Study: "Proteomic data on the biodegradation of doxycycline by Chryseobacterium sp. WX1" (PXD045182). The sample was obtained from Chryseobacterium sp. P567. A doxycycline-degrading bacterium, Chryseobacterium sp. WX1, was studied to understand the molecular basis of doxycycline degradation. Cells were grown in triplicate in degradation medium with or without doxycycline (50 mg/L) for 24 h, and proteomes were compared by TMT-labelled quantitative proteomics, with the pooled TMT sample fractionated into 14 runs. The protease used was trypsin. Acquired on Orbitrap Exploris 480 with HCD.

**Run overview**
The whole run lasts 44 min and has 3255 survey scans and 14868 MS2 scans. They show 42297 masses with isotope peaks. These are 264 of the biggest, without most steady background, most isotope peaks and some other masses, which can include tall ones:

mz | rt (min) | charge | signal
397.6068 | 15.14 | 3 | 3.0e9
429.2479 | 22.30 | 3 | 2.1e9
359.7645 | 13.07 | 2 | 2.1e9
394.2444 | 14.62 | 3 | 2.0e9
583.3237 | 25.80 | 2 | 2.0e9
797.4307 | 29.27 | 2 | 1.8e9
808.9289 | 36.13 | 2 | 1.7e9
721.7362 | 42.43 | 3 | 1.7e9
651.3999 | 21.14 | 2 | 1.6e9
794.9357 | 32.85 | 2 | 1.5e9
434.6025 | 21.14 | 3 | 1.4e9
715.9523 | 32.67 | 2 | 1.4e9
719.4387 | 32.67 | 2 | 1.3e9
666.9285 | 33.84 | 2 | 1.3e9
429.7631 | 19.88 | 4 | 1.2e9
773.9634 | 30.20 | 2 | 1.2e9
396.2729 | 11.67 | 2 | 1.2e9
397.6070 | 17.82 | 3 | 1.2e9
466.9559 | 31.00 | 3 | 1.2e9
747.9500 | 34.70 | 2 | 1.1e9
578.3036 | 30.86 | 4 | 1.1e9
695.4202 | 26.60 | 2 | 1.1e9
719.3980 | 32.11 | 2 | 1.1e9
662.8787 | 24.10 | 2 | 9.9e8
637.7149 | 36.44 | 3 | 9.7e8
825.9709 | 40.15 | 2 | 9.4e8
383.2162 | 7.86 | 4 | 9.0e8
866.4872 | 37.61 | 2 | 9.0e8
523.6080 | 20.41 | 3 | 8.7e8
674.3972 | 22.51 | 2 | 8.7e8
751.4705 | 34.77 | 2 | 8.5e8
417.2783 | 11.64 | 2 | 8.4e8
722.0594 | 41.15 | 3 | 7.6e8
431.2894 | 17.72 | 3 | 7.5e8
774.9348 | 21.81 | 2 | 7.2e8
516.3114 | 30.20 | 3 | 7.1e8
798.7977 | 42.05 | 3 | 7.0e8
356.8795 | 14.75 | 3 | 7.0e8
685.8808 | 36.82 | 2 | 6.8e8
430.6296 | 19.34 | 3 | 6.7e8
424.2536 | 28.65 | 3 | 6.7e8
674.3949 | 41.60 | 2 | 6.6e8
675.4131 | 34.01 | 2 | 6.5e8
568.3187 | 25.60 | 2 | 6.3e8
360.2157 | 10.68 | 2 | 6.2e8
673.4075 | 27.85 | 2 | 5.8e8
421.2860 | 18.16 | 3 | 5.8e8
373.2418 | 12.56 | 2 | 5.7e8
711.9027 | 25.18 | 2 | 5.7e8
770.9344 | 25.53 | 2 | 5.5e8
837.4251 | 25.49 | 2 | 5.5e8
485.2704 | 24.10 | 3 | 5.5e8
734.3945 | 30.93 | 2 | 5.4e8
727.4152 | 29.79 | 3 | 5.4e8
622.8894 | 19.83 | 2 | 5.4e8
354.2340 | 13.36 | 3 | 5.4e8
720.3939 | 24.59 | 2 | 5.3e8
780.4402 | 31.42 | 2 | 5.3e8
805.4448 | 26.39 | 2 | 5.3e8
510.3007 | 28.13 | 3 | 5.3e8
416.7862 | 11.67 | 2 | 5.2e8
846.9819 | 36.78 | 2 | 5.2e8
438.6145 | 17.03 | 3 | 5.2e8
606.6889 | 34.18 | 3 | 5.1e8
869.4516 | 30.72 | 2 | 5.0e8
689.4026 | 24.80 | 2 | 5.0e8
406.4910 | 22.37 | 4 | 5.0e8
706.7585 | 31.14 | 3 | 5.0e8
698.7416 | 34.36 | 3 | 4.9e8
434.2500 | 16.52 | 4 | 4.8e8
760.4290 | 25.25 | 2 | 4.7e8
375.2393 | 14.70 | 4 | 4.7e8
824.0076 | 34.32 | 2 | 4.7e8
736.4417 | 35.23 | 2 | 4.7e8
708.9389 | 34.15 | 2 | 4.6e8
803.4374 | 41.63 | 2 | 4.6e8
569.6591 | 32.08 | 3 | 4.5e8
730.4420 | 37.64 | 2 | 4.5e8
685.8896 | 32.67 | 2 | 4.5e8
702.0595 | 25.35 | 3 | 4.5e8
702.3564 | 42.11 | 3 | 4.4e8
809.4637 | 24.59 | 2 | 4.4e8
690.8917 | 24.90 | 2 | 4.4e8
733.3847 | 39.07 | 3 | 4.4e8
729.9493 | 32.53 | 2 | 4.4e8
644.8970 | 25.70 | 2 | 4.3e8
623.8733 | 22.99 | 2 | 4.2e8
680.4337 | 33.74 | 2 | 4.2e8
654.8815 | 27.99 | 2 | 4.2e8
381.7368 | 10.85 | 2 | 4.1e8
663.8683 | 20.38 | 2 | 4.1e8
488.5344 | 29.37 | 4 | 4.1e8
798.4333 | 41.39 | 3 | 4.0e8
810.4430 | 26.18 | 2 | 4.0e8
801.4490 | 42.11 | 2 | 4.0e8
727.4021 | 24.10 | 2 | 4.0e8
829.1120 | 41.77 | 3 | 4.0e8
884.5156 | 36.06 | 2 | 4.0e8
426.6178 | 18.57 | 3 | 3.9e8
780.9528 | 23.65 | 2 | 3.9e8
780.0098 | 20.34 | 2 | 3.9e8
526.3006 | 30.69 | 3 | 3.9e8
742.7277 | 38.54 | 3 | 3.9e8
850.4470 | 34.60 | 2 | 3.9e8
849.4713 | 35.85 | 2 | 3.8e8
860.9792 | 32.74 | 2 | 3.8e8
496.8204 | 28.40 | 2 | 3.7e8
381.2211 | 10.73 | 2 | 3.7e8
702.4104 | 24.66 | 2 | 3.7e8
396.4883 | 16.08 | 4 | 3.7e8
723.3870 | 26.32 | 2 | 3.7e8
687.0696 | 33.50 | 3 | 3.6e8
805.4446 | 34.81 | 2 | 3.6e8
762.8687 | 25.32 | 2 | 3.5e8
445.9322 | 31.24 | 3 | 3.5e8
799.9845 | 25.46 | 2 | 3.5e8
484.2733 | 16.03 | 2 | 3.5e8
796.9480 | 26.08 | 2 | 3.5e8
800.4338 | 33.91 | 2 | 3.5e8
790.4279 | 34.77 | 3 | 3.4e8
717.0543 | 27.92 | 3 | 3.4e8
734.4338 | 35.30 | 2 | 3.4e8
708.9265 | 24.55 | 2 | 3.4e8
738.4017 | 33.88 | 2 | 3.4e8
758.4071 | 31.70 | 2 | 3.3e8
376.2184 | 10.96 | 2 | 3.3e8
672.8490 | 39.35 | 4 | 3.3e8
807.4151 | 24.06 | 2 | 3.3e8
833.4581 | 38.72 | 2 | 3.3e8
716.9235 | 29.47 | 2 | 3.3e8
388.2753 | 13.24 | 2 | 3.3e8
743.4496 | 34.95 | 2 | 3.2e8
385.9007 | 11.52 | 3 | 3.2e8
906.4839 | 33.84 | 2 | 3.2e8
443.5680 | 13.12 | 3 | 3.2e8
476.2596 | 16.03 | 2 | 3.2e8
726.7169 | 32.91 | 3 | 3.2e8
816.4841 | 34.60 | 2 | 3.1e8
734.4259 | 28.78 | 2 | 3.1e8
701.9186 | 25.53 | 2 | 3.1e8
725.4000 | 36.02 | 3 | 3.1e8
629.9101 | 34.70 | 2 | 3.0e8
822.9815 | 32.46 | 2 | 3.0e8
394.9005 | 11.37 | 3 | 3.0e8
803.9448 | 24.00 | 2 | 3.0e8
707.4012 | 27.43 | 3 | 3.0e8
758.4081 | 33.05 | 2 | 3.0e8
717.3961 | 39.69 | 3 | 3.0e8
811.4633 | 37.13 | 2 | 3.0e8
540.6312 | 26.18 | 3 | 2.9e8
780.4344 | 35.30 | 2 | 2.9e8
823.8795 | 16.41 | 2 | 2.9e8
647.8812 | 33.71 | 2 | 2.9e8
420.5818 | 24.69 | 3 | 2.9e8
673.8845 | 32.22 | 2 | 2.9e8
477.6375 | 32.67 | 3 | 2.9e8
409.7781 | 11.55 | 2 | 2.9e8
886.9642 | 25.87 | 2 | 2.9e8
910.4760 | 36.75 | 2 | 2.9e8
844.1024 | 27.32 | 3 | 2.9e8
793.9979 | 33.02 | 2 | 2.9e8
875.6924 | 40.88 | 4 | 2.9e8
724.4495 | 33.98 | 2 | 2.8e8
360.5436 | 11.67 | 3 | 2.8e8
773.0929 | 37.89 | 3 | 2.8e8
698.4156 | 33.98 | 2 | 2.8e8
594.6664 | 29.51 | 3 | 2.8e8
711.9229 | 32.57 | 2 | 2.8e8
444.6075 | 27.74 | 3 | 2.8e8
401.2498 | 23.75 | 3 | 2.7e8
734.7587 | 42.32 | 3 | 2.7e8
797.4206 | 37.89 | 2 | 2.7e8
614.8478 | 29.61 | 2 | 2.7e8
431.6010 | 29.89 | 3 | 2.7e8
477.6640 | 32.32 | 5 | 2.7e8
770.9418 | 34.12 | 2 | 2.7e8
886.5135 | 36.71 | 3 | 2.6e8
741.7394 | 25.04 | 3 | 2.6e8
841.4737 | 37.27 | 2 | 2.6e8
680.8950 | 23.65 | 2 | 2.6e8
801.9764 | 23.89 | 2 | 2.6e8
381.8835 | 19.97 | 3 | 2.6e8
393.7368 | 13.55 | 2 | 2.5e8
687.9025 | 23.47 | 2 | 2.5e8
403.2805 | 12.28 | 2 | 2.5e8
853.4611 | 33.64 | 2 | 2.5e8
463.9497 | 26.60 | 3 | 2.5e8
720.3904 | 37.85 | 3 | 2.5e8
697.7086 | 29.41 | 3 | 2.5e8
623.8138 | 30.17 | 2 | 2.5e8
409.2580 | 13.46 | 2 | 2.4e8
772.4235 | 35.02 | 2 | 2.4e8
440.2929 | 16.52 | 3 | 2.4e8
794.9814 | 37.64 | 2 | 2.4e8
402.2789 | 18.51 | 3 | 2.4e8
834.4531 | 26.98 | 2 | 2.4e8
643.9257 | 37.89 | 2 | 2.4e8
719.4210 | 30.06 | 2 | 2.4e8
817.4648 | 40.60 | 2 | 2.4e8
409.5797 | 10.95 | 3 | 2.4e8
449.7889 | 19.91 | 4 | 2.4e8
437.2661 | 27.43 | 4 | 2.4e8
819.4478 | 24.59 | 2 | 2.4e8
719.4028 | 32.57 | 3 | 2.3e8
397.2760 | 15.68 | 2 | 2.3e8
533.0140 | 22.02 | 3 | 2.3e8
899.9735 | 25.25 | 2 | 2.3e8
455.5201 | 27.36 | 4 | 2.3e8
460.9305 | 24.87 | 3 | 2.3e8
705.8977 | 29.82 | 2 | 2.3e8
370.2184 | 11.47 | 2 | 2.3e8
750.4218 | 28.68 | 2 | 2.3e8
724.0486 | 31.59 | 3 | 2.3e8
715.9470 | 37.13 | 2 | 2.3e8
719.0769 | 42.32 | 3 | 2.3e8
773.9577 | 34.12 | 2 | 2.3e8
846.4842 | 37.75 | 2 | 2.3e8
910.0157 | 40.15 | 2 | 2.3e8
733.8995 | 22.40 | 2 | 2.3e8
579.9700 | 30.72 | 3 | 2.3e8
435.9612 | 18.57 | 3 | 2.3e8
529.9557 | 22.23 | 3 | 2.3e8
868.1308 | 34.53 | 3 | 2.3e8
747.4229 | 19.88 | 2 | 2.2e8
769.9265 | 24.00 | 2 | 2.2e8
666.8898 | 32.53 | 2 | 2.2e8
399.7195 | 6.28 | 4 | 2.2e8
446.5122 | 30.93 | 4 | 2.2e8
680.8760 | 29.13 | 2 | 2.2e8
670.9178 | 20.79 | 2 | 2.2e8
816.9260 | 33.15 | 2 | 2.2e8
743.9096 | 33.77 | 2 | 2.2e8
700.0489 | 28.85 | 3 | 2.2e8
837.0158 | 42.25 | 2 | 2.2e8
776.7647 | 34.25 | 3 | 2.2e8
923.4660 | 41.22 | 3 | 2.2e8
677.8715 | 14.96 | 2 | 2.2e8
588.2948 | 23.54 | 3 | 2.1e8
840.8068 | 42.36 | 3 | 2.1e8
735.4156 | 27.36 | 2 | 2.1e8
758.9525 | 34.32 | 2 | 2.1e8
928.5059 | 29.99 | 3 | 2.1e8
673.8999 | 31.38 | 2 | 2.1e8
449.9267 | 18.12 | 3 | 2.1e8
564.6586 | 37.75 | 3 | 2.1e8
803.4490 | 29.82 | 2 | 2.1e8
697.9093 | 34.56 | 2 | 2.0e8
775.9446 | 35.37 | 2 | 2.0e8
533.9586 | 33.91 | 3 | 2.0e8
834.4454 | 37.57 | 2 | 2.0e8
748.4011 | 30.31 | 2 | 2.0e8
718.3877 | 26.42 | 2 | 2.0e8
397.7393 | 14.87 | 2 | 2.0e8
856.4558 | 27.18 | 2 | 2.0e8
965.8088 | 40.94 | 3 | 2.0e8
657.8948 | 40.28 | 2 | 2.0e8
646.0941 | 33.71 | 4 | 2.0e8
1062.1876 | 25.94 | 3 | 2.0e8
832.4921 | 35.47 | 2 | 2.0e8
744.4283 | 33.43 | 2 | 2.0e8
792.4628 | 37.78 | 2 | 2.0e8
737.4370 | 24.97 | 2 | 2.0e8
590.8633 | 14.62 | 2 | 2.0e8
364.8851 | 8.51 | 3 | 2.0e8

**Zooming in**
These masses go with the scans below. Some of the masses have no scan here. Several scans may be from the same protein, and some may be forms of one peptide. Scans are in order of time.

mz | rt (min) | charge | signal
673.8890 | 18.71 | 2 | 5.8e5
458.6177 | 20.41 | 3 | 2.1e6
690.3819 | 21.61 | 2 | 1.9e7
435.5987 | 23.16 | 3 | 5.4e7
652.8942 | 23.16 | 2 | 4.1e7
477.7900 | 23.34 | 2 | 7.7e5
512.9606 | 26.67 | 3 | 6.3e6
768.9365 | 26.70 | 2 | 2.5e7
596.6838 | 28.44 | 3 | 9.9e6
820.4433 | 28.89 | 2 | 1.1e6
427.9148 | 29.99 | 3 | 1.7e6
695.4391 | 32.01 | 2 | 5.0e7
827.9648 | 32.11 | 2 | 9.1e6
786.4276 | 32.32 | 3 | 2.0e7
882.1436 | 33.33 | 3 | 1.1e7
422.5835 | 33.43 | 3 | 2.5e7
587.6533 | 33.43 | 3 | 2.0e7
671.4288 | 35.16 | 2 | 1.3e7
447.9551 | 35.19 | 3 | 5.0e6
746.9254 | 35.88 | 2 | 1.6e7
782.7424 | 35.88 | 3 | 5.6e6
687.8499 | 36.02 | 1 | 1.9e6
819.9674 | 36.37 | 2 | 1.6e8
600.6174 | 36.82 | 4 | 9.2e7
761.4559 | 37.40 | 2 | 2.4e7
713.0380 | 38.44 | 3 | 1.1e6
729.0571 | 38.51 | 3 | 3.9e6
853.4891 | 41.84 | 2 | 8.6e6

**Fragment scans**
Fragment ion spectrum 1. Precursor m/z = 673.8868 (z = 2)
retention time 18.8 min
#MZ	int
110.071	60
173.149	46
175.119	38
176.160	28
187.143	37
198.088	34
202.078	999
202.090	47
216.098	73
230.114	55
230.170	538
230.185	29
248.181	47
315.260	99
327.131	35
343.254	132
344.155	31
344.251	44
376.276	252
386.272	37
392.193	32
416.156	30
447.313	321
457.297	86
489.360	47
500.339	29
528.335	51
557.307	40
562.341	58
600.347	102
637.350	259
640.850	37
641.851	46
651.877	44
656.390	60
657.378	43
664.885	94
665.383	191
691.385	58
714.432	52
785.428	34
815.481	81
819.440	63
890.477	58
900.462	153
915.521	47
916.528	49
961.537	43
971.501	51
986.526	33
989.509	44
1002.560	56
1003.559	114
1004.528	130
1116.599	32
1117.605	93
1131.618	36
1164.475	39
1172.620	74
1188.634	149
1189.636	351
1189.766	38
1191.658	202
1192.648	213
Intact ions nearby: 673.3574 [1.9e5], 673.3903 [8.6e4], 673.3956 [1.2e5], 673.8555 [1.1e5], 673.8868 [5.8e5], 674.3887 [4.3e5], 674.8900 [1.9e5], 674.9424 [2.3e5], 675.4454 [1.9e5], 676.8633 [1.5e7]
Fragment assignments: 376.28 is y1, 447.31 is y2, 562.34 is y3, 691.39 is y4, 819.44 is y5, 890.48 is y6, 1004.53 is y7, 343.25 is b1, 457.30 is b2, 528.34 is b3, 656.39 is b4, 785.43 is b5, 900.46 is b6, 971.50 is b7, 315.26 is a1, 500.34 is a3, 664.89 is precursor-H2O^2+, 230.17 is tag ion
Possible peptides:
- [TMT6plex]-LNAQEDAK[TMT6plex], very strong
From: DUF1508 domain-containing protein (EU348_21925, A0A411DTM2, Chryseobacterium indologenes)

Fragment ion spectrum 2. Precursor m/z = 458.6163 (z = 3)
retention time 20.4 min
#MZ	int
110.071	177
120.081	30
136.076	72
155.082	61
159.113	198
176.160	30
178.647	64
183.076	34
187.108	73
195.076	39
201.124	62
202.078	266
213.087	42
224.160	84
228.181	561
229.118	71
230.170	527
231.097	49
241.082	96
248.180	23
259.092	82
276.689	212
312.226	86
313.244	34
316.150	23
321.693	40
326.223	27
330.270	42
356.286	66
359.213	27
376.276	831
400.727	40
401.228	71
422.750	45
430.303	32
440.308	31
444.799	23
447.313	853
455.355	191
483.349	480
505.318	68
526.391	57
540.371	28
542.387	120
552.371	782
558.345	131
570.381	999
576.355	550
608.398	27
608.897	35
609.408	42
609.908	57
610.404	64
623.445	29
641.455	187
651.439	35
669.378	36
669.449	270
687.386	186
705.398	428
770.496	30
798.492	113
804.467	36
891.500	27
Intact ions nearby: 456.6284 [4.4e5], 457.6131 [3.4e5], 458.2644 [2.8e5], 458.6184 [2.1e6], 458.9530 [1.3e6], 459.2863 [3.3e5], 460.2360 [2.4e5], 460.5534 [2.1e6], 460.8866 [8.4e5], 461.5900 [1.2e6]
Fragment assignments: 376.28 is y1, 447.31 is y2, 224.16 is y2^2+, 576.36 is y3, 804.47 is y5, 570.38 is b3, 798.49 is b5, 558.35 is y3-H2O, 552.37 is b3-H2O, 542.39 is a3, 770.50 is a5, 201.12 is int DI-CO, 229.12 is int DI, 230.17 is tag ion
Possible peptides:
- [TMT6plex]-IVQDIEAK[TMT6plex], moderate
From: Glycosyltransferase (EU348_16715, A0A411DQY0, Chryseobacterium indologenes), if the peptide is right

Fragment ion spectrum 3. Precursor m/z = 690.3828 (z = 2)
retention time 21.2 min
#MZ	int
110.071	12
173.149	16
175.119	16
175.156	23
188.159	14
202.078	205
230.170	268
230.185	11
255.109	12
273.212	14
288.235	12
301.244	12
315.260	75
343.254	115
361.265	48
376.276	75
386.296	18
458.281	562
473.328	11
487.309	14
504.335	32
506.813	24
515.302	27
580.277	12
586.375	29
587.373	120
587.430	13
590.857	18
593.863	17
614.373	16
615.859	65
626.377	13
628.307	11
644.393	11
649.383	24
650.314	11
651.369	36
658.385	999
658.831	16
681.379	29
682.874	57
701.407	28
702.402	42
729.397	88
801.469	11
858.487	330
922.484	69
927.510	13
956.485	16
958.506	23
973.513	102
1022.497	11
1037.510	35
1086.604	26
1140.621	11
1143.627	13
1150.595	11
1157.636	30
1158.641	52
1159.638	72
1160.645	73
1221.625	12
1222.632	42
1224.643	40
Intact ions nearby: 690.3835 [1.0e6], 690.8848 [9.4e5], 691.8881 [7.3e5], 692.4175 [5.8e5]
Fragment assignments: 376.28 is y1, 504.34 is y2, 651.37 is y3, 922.48 is y6, 1037.51 is y7, 343.25 is b1, 458.28 is b2, 515.30 is b3, 614.37 is b4, 729.40 is b5, 587.37 is y3-CH4SO, 702.40 is y4-CH4SO, 801.47 is y5-CH4SO, 858.49 is y6-CH4SO, 973.51 is y7-CH4SO, 315.26 is a1, 487.31 is a3, 586.38 is a4, 701.41 is a5, 658.39 is precursor-CH4SO^2+, 681.38 is precursor-H2O^2+, 230.17 is tag ion
Possible peptides:
- [TMT6plex]-LN[Deamidated]GVDM[Oxidation]QK[TMT6plex], very strong
From: Dipeptidyl-peptidase (EU348_18435, A0A411DRR5, Chryseobacterium indologenes)

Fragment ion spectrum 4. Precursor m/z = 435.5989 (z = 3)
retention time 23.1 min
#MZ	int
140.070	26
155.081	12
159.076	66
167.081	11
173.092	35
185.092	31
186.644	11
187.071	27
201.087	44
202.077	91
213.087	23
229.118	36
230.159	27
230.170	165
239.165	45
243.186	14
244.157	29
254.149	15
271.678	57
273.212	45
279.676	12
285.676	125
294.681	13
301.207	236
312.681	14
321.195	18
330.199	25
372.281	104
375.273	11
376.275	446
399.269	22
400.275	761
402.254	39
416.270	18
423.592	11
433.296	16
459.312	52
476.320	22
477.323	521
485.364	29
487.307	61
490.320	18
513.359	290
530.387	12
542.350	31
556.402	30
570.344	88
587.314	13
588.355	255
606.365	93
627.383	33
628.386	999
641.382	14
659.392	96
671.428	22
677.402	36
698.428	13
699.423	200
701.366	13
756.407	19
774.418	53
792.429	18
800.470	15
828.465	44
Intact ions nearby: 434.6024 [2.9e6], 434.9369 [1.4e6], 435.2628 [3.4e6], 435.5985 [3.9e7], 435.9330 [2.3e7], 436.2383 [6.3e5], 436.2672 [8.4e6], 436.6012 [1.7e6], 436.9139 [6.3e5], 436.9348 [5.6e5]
Fragment assignments: 376.28 is y1, 477.32 is y2, 239.17 is y2^2+, 606.37 is y3, 677.40 is y4, 792.43 is y5, 301.21 is b1, 400.28 is b2, 513.36 is b3, 628.39 is b4, 699.42 is b5, 828.47 is b6, 459.31 is y2-H2O, 230.16 is y2-H2O^2+, 588.36 is y3-H2O, 294.68 is y3-H2O^2+, 659.39 is y4-H2O, 330.20 is y4-H2O^2+, 774.42 is y5-H2O, 273.21 is a1, 372.28 is a2, 485.36 is a3, 671.43 is a5, 800.47 is a6, 159.08 is int DA-CO, 173.09 is int AE-CO, 187.07 is int DA, 201.09 is int AE, 229.12 is int ID, 230.17 is tag ion
Possible peptides:
- [TMT6plex]-AVIDAETK[TMT6plex], very strong
From: Dipeptidyl-peptidase (EU348_18435, A0A411DRR5, Chryseobacterium indologenes)

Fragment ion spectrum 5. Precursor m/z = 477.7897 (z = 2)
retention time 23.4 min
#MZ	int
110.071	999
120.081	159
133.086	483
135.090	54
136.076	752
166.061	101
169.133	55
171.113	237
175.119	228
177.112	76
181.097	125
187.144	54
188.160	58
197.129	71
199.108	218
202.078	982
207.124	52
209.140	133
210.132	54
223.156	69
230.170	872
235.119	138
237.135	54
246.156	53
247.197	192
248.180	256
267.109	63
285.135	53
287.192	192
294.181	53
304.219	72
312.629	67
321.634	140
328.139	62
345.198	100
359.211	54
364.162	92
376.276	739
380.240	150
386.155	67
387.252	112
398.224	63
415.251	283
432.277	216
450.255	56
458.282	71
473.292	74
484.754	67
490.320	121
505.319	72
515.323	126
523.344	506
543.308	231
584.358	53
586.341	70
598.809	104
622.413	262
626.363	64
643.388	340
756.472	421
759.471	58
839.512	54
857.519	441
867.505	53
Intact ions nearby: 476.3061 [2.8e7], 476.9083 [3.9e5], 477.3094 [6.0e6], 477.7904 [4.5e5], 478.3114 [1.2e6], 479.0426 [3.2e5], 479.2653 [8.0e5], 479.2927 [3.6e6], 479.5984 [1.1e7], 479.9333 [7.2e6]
Fragment assignments: none made
Possible peptides: not identified

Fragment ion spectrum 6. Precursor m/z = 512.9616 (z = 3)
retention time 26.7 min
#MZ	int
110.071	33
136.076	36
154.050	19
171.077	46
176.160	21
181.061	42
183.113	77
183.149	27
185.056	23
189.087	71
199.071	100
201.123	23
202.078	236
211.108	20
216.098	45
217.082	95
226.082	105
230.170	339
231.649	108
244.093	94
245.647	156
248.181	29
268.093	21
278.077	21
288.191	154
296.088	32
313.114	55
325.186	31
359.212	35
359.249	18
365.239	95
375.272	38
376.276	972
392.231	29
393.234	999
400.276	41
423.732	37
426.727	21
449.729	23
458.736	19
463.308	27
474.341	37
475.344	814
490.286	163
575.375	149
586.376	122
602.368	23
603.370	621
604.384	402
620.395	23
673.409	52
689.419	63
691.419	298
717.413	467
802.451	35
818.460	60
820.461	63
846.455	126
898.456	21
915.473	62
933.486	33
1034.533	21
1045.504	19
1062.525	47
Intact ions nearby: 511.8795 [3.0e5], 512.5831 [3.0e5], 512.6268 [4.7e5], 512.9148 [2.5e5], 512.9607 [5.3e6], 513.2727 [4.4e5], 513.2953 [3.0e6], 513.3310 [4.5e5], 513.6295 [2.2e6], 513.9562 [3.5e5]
Fragment assignments: 376.28 is y1, 475.34 is y2, 604.38 is y3, 691.42 is y4, 820.46 is y5, 393.23 is b1, 490.29 is b2, 603.37 is b3, 717.41 is b4, 846.46 is b5, 933.49 is b6, 1062.53 is b7, 359.25 is y1-NH3, 586.38 is y3-H2O, 673.41 is y4-H2O, 802.45 is y5-H2O, 915.47 is b6-H2O, 1045.50 is b7-NH3, 365.24 is a1, 575.38 is a3, 689.42 is a4, 818.46 is a5, 1034.53 is a7, 189.09 is int ES-CO, 199.07 is int ES-H2O, 216.10 is int NE-CO, 217.08 is int ES, 226.08 is int NE-H2O, 244.09 is int NE, 325.19 is int PIN, 136.08 is imm. Y, 230.17 is tag ion
Possible peptides:
- [TMT6plex]-YPINESEVK[TMT6plex], very strong
From: Peptidase (EU348_21210, A0A411DT54, Chryseobacterium indologenes)

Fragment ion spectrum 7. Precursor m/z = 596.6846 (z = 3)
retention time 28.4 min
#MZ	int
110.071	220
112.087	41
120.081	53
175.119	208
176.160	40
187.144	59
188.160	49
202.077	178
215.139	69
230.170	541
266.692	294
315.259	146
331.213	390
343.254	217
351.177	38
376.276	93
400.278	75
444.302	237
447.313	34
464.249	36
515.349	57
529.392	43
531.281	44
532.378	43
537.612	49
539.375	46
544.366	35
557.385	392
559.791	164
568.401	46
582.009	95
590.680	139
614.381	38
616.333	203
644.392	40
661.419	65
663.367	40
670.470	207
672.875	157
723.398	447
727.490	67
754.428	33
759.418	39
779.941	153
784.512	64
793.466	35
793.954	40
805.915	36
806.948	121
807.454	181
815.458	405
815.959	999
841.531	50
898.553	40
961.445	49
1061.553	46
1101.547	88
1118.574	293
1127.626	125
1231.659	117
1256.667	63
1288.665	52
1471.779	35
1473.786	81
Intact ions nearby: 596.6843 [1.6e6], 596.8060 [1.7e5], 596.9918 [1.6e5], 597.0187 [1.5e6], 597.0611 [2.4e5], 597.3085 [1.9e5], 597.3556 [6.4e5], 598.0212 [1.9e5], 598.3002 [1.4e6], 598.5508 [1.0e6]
Fragment assignments: 175.12 is y1, 532.38 is y2, 266.69 is y2^2+, 661.42 is y3, 331.21 is y3^2+, 1061.55 is y8, 531.28 is y8^2+, 1118.57 is y9, 559.79 is y9^2+, 1231.66 is y10, 616.33 is y10^2+, 672.88 is y11^2+, 723.40 is y12^2+, 343.25 is b1, 444.30 is b2, 557.39 is b3, 670.47 is b4, 727.49 is b5, 784.51 is b6, 841.53 is b7, 898.55 is b8, 1127.63 is b10, 1256.67 is b11, 515.35 is y2-NH3, 644.39 is y3-NH3, 759.42 is y4-NH3, 1101.55 is y9-NH3, 539.38 is b3-H2O, 315.26 is a1, 529.39 is a3, 590.68 is precursor-H2O^3+, 187.14 is int TL-CO, 215.14 is int TL, 112.09 is imm. R-NH3, 230.17 is tag ion
Possible peptides:
- [TMT6plex]-LTLIGGGGNDEK[TMT6plex]R, very strong
From: Glycosyltransferase (EU348_16715, A0A411DQY0, Chryseobacterium indologenes)

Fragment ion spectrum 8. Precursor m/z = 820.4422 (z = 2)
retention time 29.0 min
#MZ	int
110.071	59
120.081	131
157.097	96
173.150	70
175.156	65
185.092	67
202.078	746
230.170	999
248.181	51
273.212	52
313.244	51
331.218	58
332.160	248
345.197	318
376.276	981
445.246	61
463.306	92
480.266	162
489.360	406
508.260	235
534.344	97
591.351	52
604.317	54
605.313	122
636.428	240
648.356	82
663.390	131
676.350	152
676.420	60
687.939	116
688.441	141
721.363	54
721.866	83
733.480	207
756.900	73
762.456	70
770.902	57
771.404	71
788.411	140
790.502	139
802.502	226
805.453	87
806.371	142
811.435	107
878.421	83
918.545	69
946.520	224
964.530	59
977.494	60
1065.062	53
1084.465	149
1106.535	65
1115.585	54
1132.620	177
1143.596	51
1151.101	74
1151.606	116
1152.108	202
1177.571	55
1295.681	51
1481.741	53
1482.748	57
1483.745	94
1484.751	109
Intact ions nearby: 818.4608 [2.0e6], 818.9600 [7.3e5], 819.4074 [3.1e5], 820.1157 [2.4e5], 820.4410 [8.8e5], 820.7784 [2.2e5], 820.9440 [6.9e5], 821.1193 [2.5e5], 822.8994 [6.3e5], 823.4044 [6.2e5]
Fragment assignments: 376.28 is y1, 463.31 is y2, 534.34 is y3, 663.39 is y4, 762.46 is y5, 964.53 is y6, 1132.62 is y8, 1295.68 is y9, 345.20 is b1, 508.26 is b2, 605.31 is b3, 676.35 is b4, 878.42 is b5, 977.49 is b6, 1106.54 is b7, 1177.57 is b8, 946.52 is y6-H2O, 1115.59 is y8-NH3, 480.27 is a2, 648.36 is a4, 811.44 is precursor-H2O^2+, 332.16 is int YPA, 230.17 is tag ion
Possible peptides:
- [TMT6plex]-DYPAW[Oxidation]VEASK[TMT6plex], strong
From: Dipeptidyl-peptidase (EU348_18435, A0A411DRR5, Chryseobacterium indologenes)

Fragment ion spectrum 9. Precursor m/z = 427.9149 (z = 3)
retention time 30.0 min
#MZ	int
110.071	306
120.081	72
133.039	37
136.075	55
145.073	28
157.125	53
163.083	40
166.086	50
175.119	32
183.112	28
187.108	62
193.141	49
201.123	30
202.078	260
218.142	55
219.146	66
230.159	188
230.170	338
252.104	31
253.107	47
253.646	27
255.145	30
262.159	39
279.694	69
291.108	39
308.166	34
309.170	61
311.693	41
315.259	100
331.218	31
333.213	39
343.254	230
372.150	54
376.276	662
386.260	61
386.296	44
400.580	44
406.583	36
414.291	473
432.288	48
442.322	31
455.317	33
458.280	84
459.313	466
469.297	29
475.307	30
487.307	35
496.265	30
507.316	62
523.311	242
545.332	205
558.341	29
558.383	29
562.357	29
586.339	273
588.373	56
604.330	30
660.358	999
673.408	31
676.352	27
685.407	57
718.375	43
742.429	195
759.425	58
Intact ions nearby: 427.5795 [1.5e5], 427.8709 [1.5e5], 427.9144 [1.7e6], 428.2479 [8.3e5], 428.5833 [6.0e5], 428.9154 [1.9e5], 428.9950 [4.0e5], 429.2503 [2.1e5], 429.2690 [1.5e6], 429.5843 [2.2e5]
Fragment assignments: 376.28 is y1, 523.31 is y2, 262.16 is y2^2+, 311.69 is y3^2+, 343.25 is b1, 414.29 is b2, 545.33 is b3, 660.36 is b4, 759.43 is b5, 459.31 is y2-CH4SO, 230.16 is y2-CH4SO^2+, 253.65 is y2-NH3^2+, 558.38 is y3-CH4SO, 279.69 is y3-CH4SO^2+, 673.41 is y4-CH4SO, 315.26 is a1, 386.30 is a2, 406.58 is precursor-CH4SO^3+, 230.17 is tag ion
Possible peptides:
- [TMT6plex]-LAMDVM[Oxidation]K[TMT6plex], very strong
From: Dipeptidyl-peptidase (EU348_18435, A0A411DRR5, Chryseobacterium indologenes)

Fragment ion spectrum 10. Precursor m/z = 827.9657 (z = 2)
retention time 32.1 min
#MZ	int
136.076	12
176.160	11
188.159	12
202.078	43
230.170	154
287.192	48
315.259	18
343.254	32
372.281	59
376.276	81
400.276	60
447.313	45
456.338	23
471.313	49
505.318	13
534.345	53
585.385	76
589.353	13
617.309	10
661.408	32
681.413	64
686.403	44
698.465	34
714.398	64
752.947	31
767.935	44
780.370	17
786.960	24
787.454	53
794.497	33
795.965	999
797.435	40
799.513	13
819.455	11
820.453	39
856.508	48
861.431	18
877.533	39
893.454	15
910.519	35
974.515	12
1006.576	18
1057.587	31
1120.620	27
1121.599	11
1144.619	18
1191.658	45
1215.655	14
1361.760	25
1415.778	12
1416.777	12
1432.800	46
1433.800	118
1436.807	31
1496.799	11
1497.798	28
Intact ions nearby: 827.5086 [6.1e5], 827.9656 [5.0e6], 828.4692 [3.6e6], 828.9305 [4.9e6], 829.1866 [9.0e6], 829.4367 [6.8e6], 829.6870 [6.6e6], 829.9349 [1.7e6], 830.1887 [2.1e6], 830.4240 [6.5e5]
Fragment assignments: 376.28 is y1, 447.31 is y2, 534.35 is y3, 681.41 is y4, 794.50 is y5, 287.19 is b1, 400.28 is b2, 471.31 is b3, 714.40 is b5, 861.43 is b6, 974.52 is b7, 877.53 is y6-CH4SO, 1006.58 is y7-CH4SO, 1120.62 is y8-CH4SO, 1191.66 is y9-CH4SO, 797.44 is b6-CH4SO, 910.52 is b7-CH4SO, 1057.59 is b8-CH4SO, 1144.62 is b9-CH4SO, 1215.66 is b10-CH4SO, 372.28 is a2, 686.40 is a5, 795.97 is precursor-CH4SO^2+, 819.46 is precursor-NH3^2+, 230.17 is tag ion
Possible peptides:
- [TMT6plex]-GIANEM[Oxidation]IFSAK[TMT6plex], very strong
From: Enoyl-CoA hydratase (EU348_13070, A0A411DNW8, Chryseobacterium indologenes)

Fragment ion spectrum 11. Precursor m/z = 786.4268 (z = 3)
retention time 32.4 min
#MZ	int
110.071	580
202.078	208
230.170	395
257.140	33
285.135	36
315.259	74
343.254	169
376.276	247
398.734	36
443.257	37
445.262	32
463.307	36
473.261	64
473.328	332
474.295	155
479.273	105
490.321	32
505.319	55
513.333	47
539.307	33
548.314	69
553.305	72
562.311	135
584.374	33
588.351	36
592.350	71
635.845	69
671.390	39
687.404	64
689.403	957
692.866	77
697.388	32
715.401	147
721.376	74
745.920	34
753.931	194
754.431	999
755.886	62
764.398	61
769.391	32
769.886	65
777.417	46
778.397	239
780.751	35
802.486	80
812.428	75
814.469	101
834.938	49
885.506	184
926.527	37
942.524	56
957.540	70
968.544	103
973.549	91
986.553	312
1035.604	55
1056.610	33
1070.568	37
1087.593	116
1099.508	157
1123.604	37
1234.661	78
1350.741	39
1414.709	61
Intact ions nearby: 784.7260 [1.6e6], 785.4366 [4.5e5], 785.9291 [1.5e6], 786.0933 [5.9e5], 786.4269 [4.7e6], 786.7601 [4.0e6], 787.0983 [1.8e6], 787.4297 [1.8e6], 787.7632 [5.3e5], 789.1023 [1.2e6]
Fragment assignments: 376.28 is y1, 505.32 is y2, 592.35 is y3, 689.40 is y4, 802.49 is y5, 973.55 is y7, 1087.59 is y8, 1234.66 is y9, 343.25 is b1, 474.30 is b2, 715.40 is b5, 814.47 is b6, 885.51 is b7, 986.55 is b8, 1123.60 is b9, 562.31 is b9^2+, 635.85 is b10^2+, 692.87 is b11^2+, 721.38 is b12^2+, 778.40 is b13^2+, 834.94 is b14^2+, 671.39 is y4-H2O, 1070.57 is y8-NH3, 697.39 is b5-H2O, 968.54 is b8-H2O, 553.31 is b9-H2O^2+, 769.39 is b13-H2O^2+, 769.89 is b13-NH3^2+, 315.26 is a1, 687.40 is a5, 780.75 is precursor-NH3^3+, 257.14 is int HF-CO, 285.14 is int HF, 110.07 is imm. H, 230.17 is tag ion
Possible peptides:
- [TMT6plex]-IMPGSVATHFNGNIPSEK[TMT6plex], very strong
From: SDR family oxidoreductase (EU348_02605, A0A411DIK6, Chryseobacterium indologenes)

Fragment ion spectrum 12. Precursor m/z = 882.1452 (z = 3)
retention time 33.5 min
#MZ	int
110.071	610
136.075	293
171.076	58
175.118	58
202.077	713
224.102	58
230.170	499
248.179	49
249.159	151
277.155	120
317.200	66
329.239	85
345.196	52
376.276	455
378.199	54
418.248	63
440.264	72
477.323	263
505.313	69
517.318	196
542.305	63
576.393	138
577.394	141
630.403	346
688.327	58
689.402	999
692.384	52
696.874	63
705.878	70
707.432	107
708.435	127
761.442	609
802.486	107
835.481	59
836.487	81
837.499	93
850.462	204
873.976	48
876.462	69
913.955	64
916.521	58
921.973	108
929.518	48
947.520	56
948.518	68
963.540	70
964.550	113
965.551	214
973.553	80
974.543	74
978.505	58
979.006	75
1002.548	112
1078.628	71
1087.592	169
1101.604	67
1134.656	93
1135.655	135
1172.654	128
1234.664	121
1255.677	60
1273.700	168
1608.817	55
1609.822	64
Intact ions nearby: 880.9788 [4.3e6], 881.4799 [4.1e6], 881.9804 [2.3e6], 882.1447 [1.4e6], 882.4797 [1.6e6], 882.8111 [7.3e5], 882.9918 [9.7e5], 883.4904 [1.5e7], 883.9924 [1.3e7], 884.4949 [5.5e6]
Compared with scan 11, this peptide measures about 287.16 Da heavier. The peaks in common include that scan's y1, y2, y4, y5, y7, y8 and y9. Shifted by that mass: scan 11's b1 to 630.40 (b4 here), b2 to 761.44 (b5 here), b5 to 1002.55 (b8 here), b6 to 1101.60 (b9 here), b7 to 1172.65 (b10 here).
Fragment assignments: 376.28 is y1, 505.31 is y2, 689.40 is y4, 802.49 is y5, 916.52 is y6, 973.55 is y7, 1087.59 is y8, 1234.66 is y9, 317.20 is b1, 418.25 is b2, 517.32 is b3, 630.40 is b4, 761.44 is b5, 1002.55 is b8, 1101.60 is b9, 1172.65 is b10, 1273.70 is b11, 705.88 is b12^2+, 921.97 is b16^2+, 978.51 is b17^2+, 1255.68 is b11-H2O, 696.87 is b12-H2O^2+, 876.46 is precursor-NH3^3+, 110.07 is imm. H, 230.17 is tag ion, 979.01 is b17^2+ M+1
Possible peptides:
- [TMT6plex]-STVIMPGSVATHFNGNIPSEK[TMT6plex], very strong
From: SDR family oxidoreductase (EU348_02605, A0A411DIK6, Chryseobacterium indologenes)

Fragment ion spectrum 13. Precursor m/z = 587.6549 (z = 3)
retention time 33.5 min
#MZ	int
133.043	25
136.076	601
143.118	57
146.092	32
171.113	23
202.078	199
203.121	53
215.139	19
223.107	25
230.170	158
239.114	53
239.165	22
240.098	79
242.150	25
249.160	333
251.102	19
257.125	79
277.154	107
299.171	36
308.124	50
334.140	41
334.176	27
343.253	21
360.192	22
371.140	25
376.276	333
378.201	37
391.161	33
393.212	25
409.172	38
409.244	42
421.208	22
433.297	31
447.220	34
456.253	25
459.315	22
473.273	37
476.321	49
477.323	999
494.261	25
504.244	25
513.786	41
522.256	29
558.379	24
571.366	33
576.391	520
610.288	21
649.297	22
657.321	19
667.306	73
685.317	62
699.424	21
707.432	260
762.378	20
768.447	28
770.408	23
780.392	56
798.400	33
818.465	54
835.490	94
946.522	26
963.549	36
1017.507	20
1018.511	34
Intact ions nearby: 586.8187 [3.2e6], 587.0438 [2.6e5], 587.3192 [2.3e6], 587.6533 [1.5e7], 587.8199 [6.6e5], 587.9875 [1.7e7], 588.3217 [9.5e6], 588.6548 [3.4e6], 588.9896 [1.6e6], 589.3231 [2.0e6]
Fragment assignments: 376.28 is y1, 477.32 is y2, 239.17 is y2^2+, 576.39 is y3, 707.43 is y4, 835.49 is y5, 963.55 is y6, 277.15 is b2, 378.20 is b3, 685.32 is b6, 798.40 is b7, 459.32 is y2-H2O, 558.38 is y3-H2O, 818.47 is y5-NH3, 409.24 is y5-H2O^2+, 946.52 is y6-NH3, 473.27 is y6-H2O^2+, 360.19 is b3-H2O, 447.22 is b4-H2O, 610.29 is b5-H2O, 667.31 is b6-H2O, 780.39 is b7-H2O, 249.16 is a2, 657.32 is a6, 770.41 is a7, 143.12 is int GI-CO, 171.11 is int GI, 215.14 is int LT, 223.11 is int SY-CO, 242.15 is int IQ, 251.10 is int SY, 257.13 is int QQ, 299.17 is int GIQ, 308.12 is int SYG, 334.18 is int YGI, 409.17 is int TSYG, 421.21 is int SYGI, 136.08 is imm. Y, 230.17 is tag ion
Possible peptides:
- YLTSYGIQQMVTK[TMT6plex], very strong
From: Dipeptidyl-peptidase (EU348_18435, A0A411DRR5, Chryseobacterium indologenes)

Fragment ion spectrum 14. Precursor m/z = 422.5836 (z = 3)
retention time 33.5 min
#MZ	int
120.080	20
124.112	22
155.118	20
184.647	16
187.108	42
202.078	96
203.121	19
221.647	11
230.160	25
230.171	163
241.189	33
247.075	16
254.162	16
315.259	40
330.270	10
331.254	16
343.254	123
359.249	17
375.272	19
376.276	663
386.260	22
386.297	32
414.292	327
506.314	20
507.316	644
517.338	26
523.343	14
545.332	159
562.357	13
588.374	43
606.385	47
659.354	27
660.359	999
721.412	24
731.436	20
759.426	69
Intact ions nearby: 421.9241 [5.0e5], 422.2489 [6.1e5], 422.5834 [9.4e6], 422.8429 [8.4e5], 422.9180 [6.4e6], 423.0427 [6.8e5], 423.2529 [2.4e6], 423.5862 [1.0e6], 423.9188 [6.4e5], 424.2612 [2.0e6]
Compared with scan 9, this peptide measures about 15.99 Da lighter. The peaks in common include that scan's b1, b2, b3, b4, b5 and y1. Shifted by that mass, divided by the ion's charge: scan 9's y2 to 507.32, y2^2+ to 254.16.
Fragment assignments: 376.28 is y1, 507.32 is y2, 254.16 is y2^2+, 606.39 is y3, 721.41 is y4, 343.25 is b1, 414.29 is b2, 545.33 is b3, 660.36 is b4, 759.43 is b5, 359.25 is y1-NH3, 588.37 is y3-H2O, 315.26 is a1, 386.30 is a2, 517.34 is a3, 731.44 is a5, 247.08 is int MD, 230.17 is tag ion
Possible peptides:
- [TMT6plex]-LAMDVMK[TMT6plex], very strong
From: Dipeptidyl-peptidase (EU348_18435, A0A411DRR5, Chryseobacterium indologenes)

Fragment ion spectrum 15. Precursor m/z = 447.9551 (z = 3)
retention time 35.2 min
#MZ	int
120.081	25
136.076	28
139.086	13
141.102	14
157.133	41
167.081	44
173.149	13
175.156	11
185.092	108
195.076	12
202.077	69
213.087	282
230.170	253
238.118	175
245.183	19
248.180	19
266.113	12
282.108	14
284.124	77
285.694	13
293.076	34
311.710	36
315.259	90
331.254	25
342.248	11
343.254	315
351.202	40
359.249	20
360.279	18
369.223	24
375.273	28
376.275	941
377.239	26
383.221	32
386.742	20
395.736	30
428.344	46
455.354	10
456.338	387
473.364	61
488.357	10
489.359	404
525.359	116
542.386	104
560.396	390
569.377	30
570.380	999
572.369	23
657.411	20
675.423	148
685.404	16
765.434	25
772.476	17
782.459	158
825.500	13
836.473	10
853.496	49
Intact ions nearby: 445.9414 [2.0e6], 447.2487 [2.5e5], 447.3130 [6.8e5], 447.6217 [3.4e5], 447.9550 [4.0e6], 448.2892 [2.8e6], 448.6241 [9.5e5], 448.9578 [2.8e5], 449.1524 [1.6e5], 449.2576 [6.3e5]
Fragment assignments: 376.28 is y1, 489.36 is y2, 245.18 is y2^2+, 560.40 is y3, 675.42 is y4, 772.48 is y5, 386.74 is y5^2+, 343.25 is b1, 456.34 is b2, 570.38 is b3, 782.46 is b5, 853.50 is b6, 359.25 is y1-NH3, 657.41 is y4-H2O, 765.43 is b5-NH3, 836.47 is b6-NH3, 315.26 is a1, 428.34 is a2, 542.39 is a3, 825.50 is a6, 185.09 is int PD-CO, 213.09 is int PD, 284.12 is int PDA, 230.17 is tag ion
Possible peptides:
- [TMT6plex]-LLNPDALK[TMT6plex], very strong
From: Dipeptidyl-peptidase (EU348_18435, A0A411DRR5, Chryseobacterium indologenes)

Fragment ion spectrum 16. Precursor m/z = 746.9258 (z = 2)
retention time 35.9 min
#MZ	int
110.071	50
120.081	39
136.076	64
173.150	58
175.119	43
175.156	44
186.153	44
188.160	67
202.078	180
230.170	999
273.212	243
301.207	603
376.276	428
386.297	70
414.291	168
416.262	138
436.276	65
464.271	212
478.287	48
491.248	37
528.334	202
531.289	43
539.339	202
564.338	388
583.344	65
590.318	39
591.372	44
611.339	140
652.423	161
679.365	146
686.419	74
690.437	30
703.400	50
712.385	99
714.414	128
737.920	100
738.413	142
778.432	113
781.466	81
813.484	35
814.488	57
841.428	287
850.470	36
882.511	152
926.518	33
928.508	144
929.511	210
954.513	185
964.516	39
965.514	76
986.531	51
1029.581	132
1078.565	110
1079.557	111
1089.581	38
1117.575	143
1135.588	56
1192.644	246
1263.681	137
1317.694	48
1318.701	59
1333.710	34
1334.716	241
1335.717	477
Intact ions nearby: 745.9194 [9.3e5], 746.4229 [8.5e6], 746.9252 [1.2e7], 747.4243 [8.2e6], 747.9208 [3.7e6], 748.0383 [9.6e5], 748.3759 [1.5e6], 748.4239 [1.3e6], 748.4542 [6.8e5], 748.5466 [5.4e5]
Fragment assignments: 376.28 is y1, 539.34 is y2, 652.42 is y3, 781.47 is y4, 882.51 is y5, 1029.58 is y6, 1192.64 is y7, 301.21 is b1, 464.27 is b2, 611.34 is b3, 712.39 is b4, 841.43 is b5, 954.51 is b6, 1117.58 is b7, 273.21 is a1, 436.28 is a2, 583.34 is a3, 926.52 is a6, 1089.58 is a7, 737.92 is precursor-H2O^2+, 738.41 is precursor-NH3^2+, 491.25 is int FTEL, 120.08 is imm. F, 136.08 is imm. Y, 230.17 is tag ion
Possible peptides:
- [TMT6plex]-AYFTELYK[TMT6plex], very strong
From: Beta-galactosidase (EU348_03995, A0A411DJD6, Chryseobacterium indologenes)

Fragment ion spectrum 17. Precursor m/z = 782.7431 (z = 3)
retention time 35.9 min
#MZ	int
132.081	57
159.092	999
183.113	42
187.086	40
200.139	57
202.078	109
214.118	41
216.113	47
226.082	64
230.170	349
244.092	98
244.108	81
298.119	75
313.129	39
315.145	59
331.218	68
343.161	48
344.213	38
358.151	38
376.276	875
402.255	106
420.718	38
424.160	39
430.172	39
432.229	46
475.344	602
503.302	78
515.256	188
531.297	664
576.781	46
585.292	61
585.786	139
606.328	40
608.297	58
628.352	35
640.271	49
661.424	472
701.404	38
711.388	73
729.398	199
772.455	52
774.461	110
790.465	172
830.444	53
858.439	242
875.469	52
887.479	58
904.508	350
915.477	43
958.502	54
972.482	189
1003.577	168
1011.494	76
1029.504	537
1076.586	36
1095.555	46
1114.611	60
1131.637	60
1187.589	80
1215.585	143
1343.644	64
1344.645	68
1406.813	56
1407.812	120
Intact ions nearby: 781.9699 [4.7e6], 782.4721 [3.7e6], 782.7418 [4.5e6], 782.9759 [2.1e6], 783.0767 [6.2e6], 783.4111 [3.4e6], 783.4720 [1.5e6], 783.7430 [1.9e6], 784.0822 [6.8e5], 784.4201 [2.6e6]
Fragment assignments: 376.28 is y1, 475.34 is y2, 661.42 is y3, 790.47 is y4, 904.51 is y5, 1003.58 is y6, 1131.64 is y7, 331.22 is b1, 402.26 is b2, 531.30 is b3, 628.35 is b4, 729.40 is b5, 858.44 is b6, 972.48 is b7, 1029.50 is b8, 1215.59 is b9, 1343.64 is b10, 772.46 is y4-H2O, 887.48 is y5-NH3, 1114.61 is y7-NH3, 711.39 is b5-H2O, 1011.49 is b8-H2O, 503.30 is a3, 701.40 is a5, 830.44 is a6, 1187.59 is a9, 214.12 is int VN, 216.11 is int GW-CO, 226.08 is int EN-H2O, 244.09 is int EN, 244.11 is int GW, 315.15 is int WQ, 343.16 is int VNE, 358.15 is int NGW, 430.17 is int NEW, 159.09 is imm. W, 230.17 is tag ion, 1344.65 is b10 M+1
Possible peptides:
- [TMT6plex]-TAEPTENGWQVNEWVK[TMT6plex], very strong
From: a variant or close relative of 2,3,4,5-tetrahydropyridine-2,6-dicarboxylate N-succinyltransferase (EU348_22280, A0A411DTN9, Chryseobacterium indologenes)

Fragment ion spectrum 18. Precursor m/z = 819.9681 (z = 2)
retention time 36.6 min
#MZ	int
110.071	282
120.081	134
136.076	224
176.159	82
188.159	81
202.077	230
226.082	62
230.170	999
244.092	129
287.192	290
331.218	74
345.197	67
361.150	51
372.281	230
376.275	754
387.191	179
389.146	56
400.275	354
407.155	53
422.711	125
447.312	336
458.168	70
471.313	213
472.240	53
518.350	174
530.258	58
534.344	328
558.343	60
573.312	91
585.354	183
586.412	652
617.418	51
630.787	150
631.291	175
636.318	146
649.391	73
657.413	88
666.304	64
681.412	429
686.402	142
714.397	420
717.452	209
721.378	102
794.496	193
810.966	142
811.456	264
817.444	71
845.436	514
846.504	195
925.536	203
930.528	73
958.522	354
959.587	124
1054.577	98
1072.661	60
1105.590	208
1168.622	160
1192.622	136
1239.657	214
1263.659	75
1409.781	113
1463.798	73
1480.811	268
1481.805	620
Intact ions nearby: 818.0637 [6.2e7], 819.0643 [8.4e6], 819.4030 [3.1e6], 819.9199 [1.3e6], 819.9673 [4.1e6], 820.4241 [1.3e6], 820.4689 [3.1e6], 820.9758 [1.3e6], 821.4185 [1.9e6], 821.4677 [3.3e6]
Against scan 10, the neutral mass is about 16.00 Da lighter. Recurring here: that scan's b2, b3, b5, y1, y2, y3, y4 and y5. Moved by the same mass: scan 10's b6 to 845.44, b7 to 958.52.
Fragment assignments: 376.28 is y1, 447.31 is y2, 534.34 is y3, 681.41 is y4, 794.50 is y5, 925.54 is y6, 1054.58 is y7, 1168.62 is y8, 1239.66 is y9, 287.19 is b1, 400.28 is b2, 471.31 is b3, 585.35 is b4, 714.40 is b5, 845.44 is b6, 958.52 is b7, 1105.59 is b8, 1192.62 is b9, 1263.66 is b10, 372.28 is a2, 686.40 is a5, 817.44 is a6, 930.53 is a7, 810.97 is precursor-H2O^2+, 811.46 is precursor-NH3^2+, 226.08 is int NE-H2O, 244.09 is int NE, 120.08 is imm. F, 230.17 is tag ion
Possible peptides:
- [TMT6plex]-GIANEMIFSAK[TMT6plex], very strong
From: Enoyl-CoA hydratase (EU348_13070, A0A411DNW8, Chryseobacterium indologenes)

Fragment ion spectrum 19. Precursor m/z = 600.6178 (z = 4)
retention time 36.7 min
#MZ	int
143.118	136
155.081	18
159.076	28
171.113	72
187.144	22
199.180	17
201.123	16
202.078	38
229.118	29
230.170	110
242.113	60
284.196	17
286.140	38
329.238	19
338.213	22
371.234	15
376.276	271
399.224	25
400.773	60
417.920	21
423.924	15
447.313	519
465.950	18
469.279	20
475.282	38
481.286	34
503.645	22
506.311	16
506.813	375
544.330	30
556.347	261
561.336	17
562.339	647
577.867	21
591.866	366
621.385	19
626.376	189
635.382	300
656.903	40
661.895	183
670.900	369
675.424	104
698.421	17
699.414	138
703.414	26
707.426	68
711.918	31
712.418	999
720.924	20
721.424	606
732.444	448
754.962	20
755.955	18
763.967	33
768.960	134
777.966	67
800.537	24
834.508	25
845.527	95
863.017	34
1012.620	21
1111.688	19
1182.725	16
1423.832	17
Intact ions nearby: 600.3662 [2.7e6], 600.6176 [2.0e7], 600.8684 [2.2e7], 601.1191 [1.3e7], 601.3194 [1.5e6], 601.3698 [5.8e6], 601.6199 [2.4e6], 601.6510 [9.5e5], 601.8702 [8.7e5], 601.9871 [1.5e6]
Fragment assignments: 376.28 is y1, 447.31 is y2, 562.34 is y3, 675.42 is y4, 338.21 is y4^2+, 732.44 is y5, 845.53 is y6, 329.24 is b1, 1111.69 is b6, 556.35 is b6^2+, 1182.73 is b7, 591.87 is b7^2+, 635.38 is b8^2+, 670.90 is b9^2+, 721.42 is b10^2+, 777.97 is b11^2+, 834.51 is b12^2+, 863.02 is b13^2+, 544.33 is y3-H2O, 626.38 is b8-H2O^2+, 661.90 is b9-H2O^2+, 1423.83 is b10-H2O, 712.42 is b10-H2O^2+, 768.96 is b11-H2O^2+, 143.12 is int LG-CO, 159.08 is int AS, 171.11 is int LG, 201.12 is int DI-CO, 229.12 is int DI, 284.20 is int ILG, 286.14 is int GLD, 399.22 is int LGLD, 230.17 is tag ion
Possible peptides:
- [TMT6plex]-VT[Dehydrated]NK[TMT6plex]DIASATILGLDAK[TMT6plex], weak
- [TMT6plex]-VTNK[TMT6plex]D[Dehydrated]IASATILGLDAK[TMT6plex], very weak
From: a variant or close relative of Dipeptidyl-peptidase (EU348_18435, A0A411DRR5, Chryseobacterium indologenes)

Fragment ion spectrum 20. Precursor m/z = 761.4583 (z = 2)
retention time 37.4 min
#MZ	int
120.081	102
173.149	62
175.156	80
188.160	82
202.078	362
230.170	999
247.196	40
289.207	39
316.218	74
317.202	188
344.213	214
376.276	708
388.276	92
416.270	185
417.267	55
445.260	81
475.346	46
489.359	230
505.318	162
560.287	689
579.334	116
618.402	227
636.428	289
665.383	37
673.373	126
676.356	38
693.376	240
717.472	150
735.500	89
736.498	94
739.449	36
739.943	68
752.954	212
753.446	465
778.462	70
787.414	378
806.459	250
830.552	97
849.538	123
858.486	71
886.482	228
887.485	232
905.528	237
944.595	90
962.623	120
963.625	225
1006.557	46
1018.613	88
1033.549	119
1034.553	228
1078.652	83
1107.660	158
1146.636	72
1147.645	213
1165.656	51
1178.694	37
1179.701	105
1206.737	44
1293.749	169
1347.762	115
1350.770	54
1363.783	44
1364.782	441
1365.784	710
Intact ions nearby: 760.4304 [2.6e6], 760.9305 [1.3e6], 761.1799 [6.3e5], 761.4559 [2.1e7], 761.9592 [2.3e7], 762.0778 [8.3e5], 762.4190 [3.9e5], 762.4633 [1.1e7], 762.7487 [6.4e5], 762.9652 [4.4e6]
Fragment assignments: 376.28 is y1, 489.36 is y2, 636.43 is y3, 735.50 is y4, 849.54 is y5, 962.62 is y6, 1178.69 is y8, 344.21 is b1, 445.26 is b2, 560.29 is b3, 673.37 is b4, 787.41 is b5, 886.48 is b6, 1033.55 is b7, 1146.64 is b8, 316.22 is a1, 417.27 is a2, 858.49 is a6, 120.08 is imm. F, 230.17 is tag ion, 887.49 is b6 M+1
Possible peptides:
- [TMT6plex]-NTDLNVFLK[TMT6plex], very strong
From: Glycosyltransferase (EU348_16715, A0A411DQY0, Chryseobacterium indologenes)

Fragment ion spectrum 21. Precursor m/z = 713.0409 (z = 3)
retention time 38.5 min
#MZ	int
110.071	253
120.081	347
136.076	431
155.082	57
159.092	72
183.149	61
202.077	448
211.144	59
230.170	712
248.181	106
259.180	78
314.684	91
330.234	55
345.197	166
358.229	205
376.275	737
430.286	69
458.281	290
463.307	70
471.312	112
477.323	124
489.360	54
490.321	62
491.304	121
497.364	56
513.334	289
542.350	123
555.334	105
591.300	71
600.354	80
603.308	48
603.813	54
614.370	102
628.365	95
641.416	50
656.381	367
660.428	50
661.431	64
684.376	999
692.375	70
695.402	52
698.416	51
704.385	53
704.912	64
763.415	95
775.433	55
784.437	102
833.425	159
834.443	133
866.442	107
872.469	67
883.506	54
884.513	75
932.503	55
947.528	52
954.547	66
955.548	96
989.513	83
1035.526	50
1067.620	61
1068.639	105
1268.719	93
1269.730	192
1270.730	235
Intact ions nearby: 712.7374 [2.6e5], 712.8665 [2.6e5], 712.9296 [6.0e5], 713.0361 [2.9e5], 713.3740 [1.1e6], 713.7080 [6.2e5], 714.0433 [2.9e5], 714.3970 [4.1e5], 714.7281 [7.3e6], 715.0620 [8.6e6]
Fragment assignments: 376.28 is y1, 491.30 is y2, 628.37 is y3, 314.68 is y3^2+, 775.43 is y4, 603.31 is y8^2+, 591.30 is b3, 704.39 is b4, 833.43 is b5, 932.50 is b6, 989.51 is b7, 110.07 is imm. H, 120.08 is imm. F, 230.17 is tag ion, 603.81 is y8^2+ M+1
Possible peptides:
- [TMT6plex]-METIEVGPFEFHDK[TMT6plex], very strong
From: 2,3,4,5-tetrahydropyridine-2,6-dicarboxylate N-succinyltransferase (EU348_22280, A0A411DTN9, Chryseobacterium indologenes)

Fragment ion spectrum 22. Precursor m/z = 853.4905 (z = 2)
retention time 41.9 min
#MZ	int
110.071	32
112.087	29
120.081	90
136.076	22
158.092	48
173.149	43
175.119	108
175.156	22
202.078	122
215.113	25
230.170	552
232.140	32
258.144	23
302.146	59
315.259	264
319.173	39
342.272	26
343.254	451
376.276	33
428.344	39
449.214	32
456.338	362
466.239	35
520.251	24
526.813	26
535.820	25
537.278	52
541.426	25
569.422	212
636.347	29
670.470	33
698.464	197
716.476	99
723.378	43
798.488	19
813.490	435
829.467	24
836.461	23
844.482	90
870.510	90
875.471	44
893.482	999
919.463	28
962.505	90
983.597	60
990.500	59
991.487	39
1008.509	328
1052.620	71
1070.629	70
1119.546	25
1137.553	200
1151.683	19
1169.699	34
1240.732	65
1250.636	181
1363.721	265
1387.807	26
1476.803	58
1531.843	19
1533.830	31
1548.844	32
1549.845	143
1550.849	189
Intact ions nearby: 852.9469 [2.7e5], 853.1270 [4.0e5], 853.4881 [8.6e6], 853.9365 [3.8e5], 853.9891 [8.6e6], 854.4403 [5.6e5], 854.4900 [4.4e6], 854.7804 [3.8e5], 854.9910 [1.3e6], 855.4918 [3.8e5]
Fragment assignments: 175.12 is y1, 232.14 is y2, 319.17 is y3, 466.24 is y4, 537.28 is y5, 636.35 is y6, 723.38 is y7, 836.46 is y8, 893.48 is y9, 1008.51 is y10, 1137.55 is y11, 1250.64 is y12, 1363.72 is y13, 343.25 is b1, 456.34 is b2, 569.42 is b3, 698.46 is b4, 813.49 is b5, 870.51 is b6, 983.60 is b7, 1070.63 is b8, 1169.70 is b9, 1240.73 is b10, 1387.81 is b11, 1531.84 is b13, 158.09 is y1-NH3, 215.11 is y2-NH3, 302.15 is y3-NH3, 449.21 is y4-NH3, 520.25 is y5-NH3, 875.47 is y9-H2O, 990.50 is y10-H2O, 991.49 is y10-NH3, 1119.55 is y11-H2O, 1052.62 is b8-H2O, 1151.68 is b9-H2O, 315.26 is a1, 428.34 is a2, 541.43 is a3, 670.47 is a4, 844.48 is precursor-H2O^2+, 258.14 is int GIS, 112.09 is imm. R-NH3, 120.08 is imm. F, 230.17 is tag ion
Possible peptides:
- [TMT6plex]-ILLEN[Deamidated]GISVAFSGR, very strong
From: SDR family oxidoreductase (EU348_02605, A0A411DIK6, Chryseobacterium indologenes)

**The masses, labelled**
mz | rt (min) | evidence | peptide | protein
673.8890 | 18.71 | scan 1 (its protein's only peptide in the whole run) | [TMT6plex]-LNAQEDAK[TMT6plex] | DUF1508 domain-containing protein (A0A411DTM2) (rests on one peptide)
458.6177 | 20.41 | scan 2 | [TMT6plex]-IVQDIEAK[TMT6plex] (uncertain) | Glycosyltransferase (A0A411DQY0), if the peptide is right
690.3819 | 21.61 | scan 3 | [TMT6plex]-LN[Deamidated]GVDM[Oxidation]QK[TMT6plex] | Dipeptidyl-peptidase (A0A411DRR5)
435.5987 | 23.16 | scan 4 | [TMT6plex]-AVIDAETK[TMT6plex] | Dipeptidyl-peptidase (A0A411DRR5)
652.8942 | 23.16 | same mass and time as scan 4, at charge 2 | [TMT6plex]-AVIDAETK[TMT6plex] | Dipeptidyl-peptidase (A0A411DRR5)
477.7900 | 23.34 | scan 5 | no label | -
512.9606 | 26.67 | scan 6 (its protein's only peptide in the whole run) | [TMT6plex]-YPINESEVK[TMT6plex] | Peptidase (A0A411DT54) (rests on one peptide)
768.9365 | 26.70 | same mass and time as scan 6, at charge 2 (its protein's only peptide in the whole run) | [TMT6plex]-YPINESEVK[TMT6plex] | Peptidase (A0A411DT54) (rests on one peptide)
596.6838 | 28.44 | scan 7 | [TMT6plex]-LTLIGGGGNDEK[TMT6plex]R | Glycosyltransferase (A0A411DQY0)
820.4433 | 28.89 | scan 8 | [TMT6plex]-DYPAW[Oxidation]VEASK[TMT6plex] | Dipeptidyl-peptidase (A0A411DRR5)
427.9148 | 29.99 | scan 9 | [TMT6plex]-LAMDVM[Oxidation]K[TMT6plex] | Dipeptidyl-peptidase (A0A411DRR5)
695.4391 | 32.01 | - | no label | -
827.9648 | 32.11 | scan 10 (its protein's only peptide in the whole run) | [TMT6plex]-GIANEM[Oxidation]IFSAK[TMT6plex] | Enoyl-CoA hydratase (A0A411DNW8) (rests on one peptide)
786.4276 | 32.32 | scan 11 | [TMT6plex]-IMPGSVATHFNGNIPSEK[TMT6plex] | SDR family oxidoreductase (A0A411DIK6)
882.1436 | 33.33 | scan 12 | [TMT6plex]-STVIMPGSVATHFNGNIPSEK[TMT6plex] | SDR family oxidoreductase (A0A411DIK6)
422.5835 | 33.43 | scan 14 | [TMT6plex]-LAMDVMK[TMT6plex] | Dipeptidyl-peptidase (A0A411DRR5)
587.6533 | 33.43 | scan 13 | YLTSYGIQQMVTK[TMT6plex] | Dipeptidyl-peptidase (A0A411DRR5)
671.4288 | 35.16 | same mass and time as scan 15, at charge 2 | [TMT6plex]-LLNPDALK[TMT6plex] | Dipeptidyl-peptidase (A0A411DRR5)
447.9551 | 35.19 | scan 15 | [TMT6plex]-LLNPDALK[TMT6plex] | Dipeptidyl-peptidase (A0A411DRR5)
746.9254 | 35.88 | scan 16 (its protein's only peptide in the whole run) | [TMT6plex]-AYFTELYK[TMT6plex] | Beta-galactosidase (A0A411DJD6) (rests on one peptide)
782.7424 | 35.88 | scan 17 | [TMT6plex]-TAEPTENGWQVNEWVK[TMT6plex] | a variant or close relative of 2,3,4,5-tetrahydropyridine-2,6-dicarboxylate N-succinyltransferase (A0A411DTN9)
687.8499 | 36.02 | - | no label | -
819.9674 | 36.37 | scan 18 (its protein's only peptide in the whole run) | [TMT6plex]-GIANEMIFSAK[TMT6plex] | Enoyl-CoA hydratase (A0A411DNW8) (rests on one peptide)
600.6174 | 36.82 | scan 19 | [TMT6plex]-VT[Dehydrated]NK[TMT6plex]DIASATILGLDAK[TMT6plex] (site uncertain) | a variant or close relative of Dipeptidyl-peptidase (A0A411DRR5)
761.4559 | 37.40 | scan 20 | [TMT6plex]-NTDLNVFLK[TMT6plex] | Glycosyltransferase (A0A411DQY0)
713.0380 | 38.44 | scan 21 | [TMT6plex]-METIEVGPFEFHDK[TMT6plex] | 2,3,4,5-tetrahydropyridine-2,6-dicarboxylate N-succinyltransferase (A0A411DTN9)
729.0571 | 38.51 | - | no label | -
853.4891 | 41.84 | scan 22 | [TMT6plex]-ILLEN[Deamidated]GISVAFSGR | SDR family oxidoreductase (A0A411DIK6)

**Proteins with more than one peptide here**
- Scans 3, 4, 8, 9, 13, 14, 15 and 19: 7 peptides of Dipeptidyl-peptidase (EU348_18435, A0A411DRR5, Chryseobacterium indologenes) or of its close relatives.
- Scans 7 and 20: 2 peptides of Glycosyltransferase (EU348_16715, A0A411DQY0, Chryseobacterium indologenes). These scans cover residues 122-130 and 239-251 of its 377 residues. Scan 2 may belong here too.
- Scans 11, 12 and 22: 3 peptides of SDR family oxidoreductase (EU348_02605, A0A411DIK6, Chryseobacterium indologenes). These scans cover residues 23-36 and 177-197 of its 235 residues.
- Scans 17 and 21: 2 peptides of 2,3,4,5-tetrahydropyridine-2,6-dicarboxylate N-succinyltransferase (EU348_22280, A0A411DTN9, Chryseobacterium indologenes) or of its close relatives.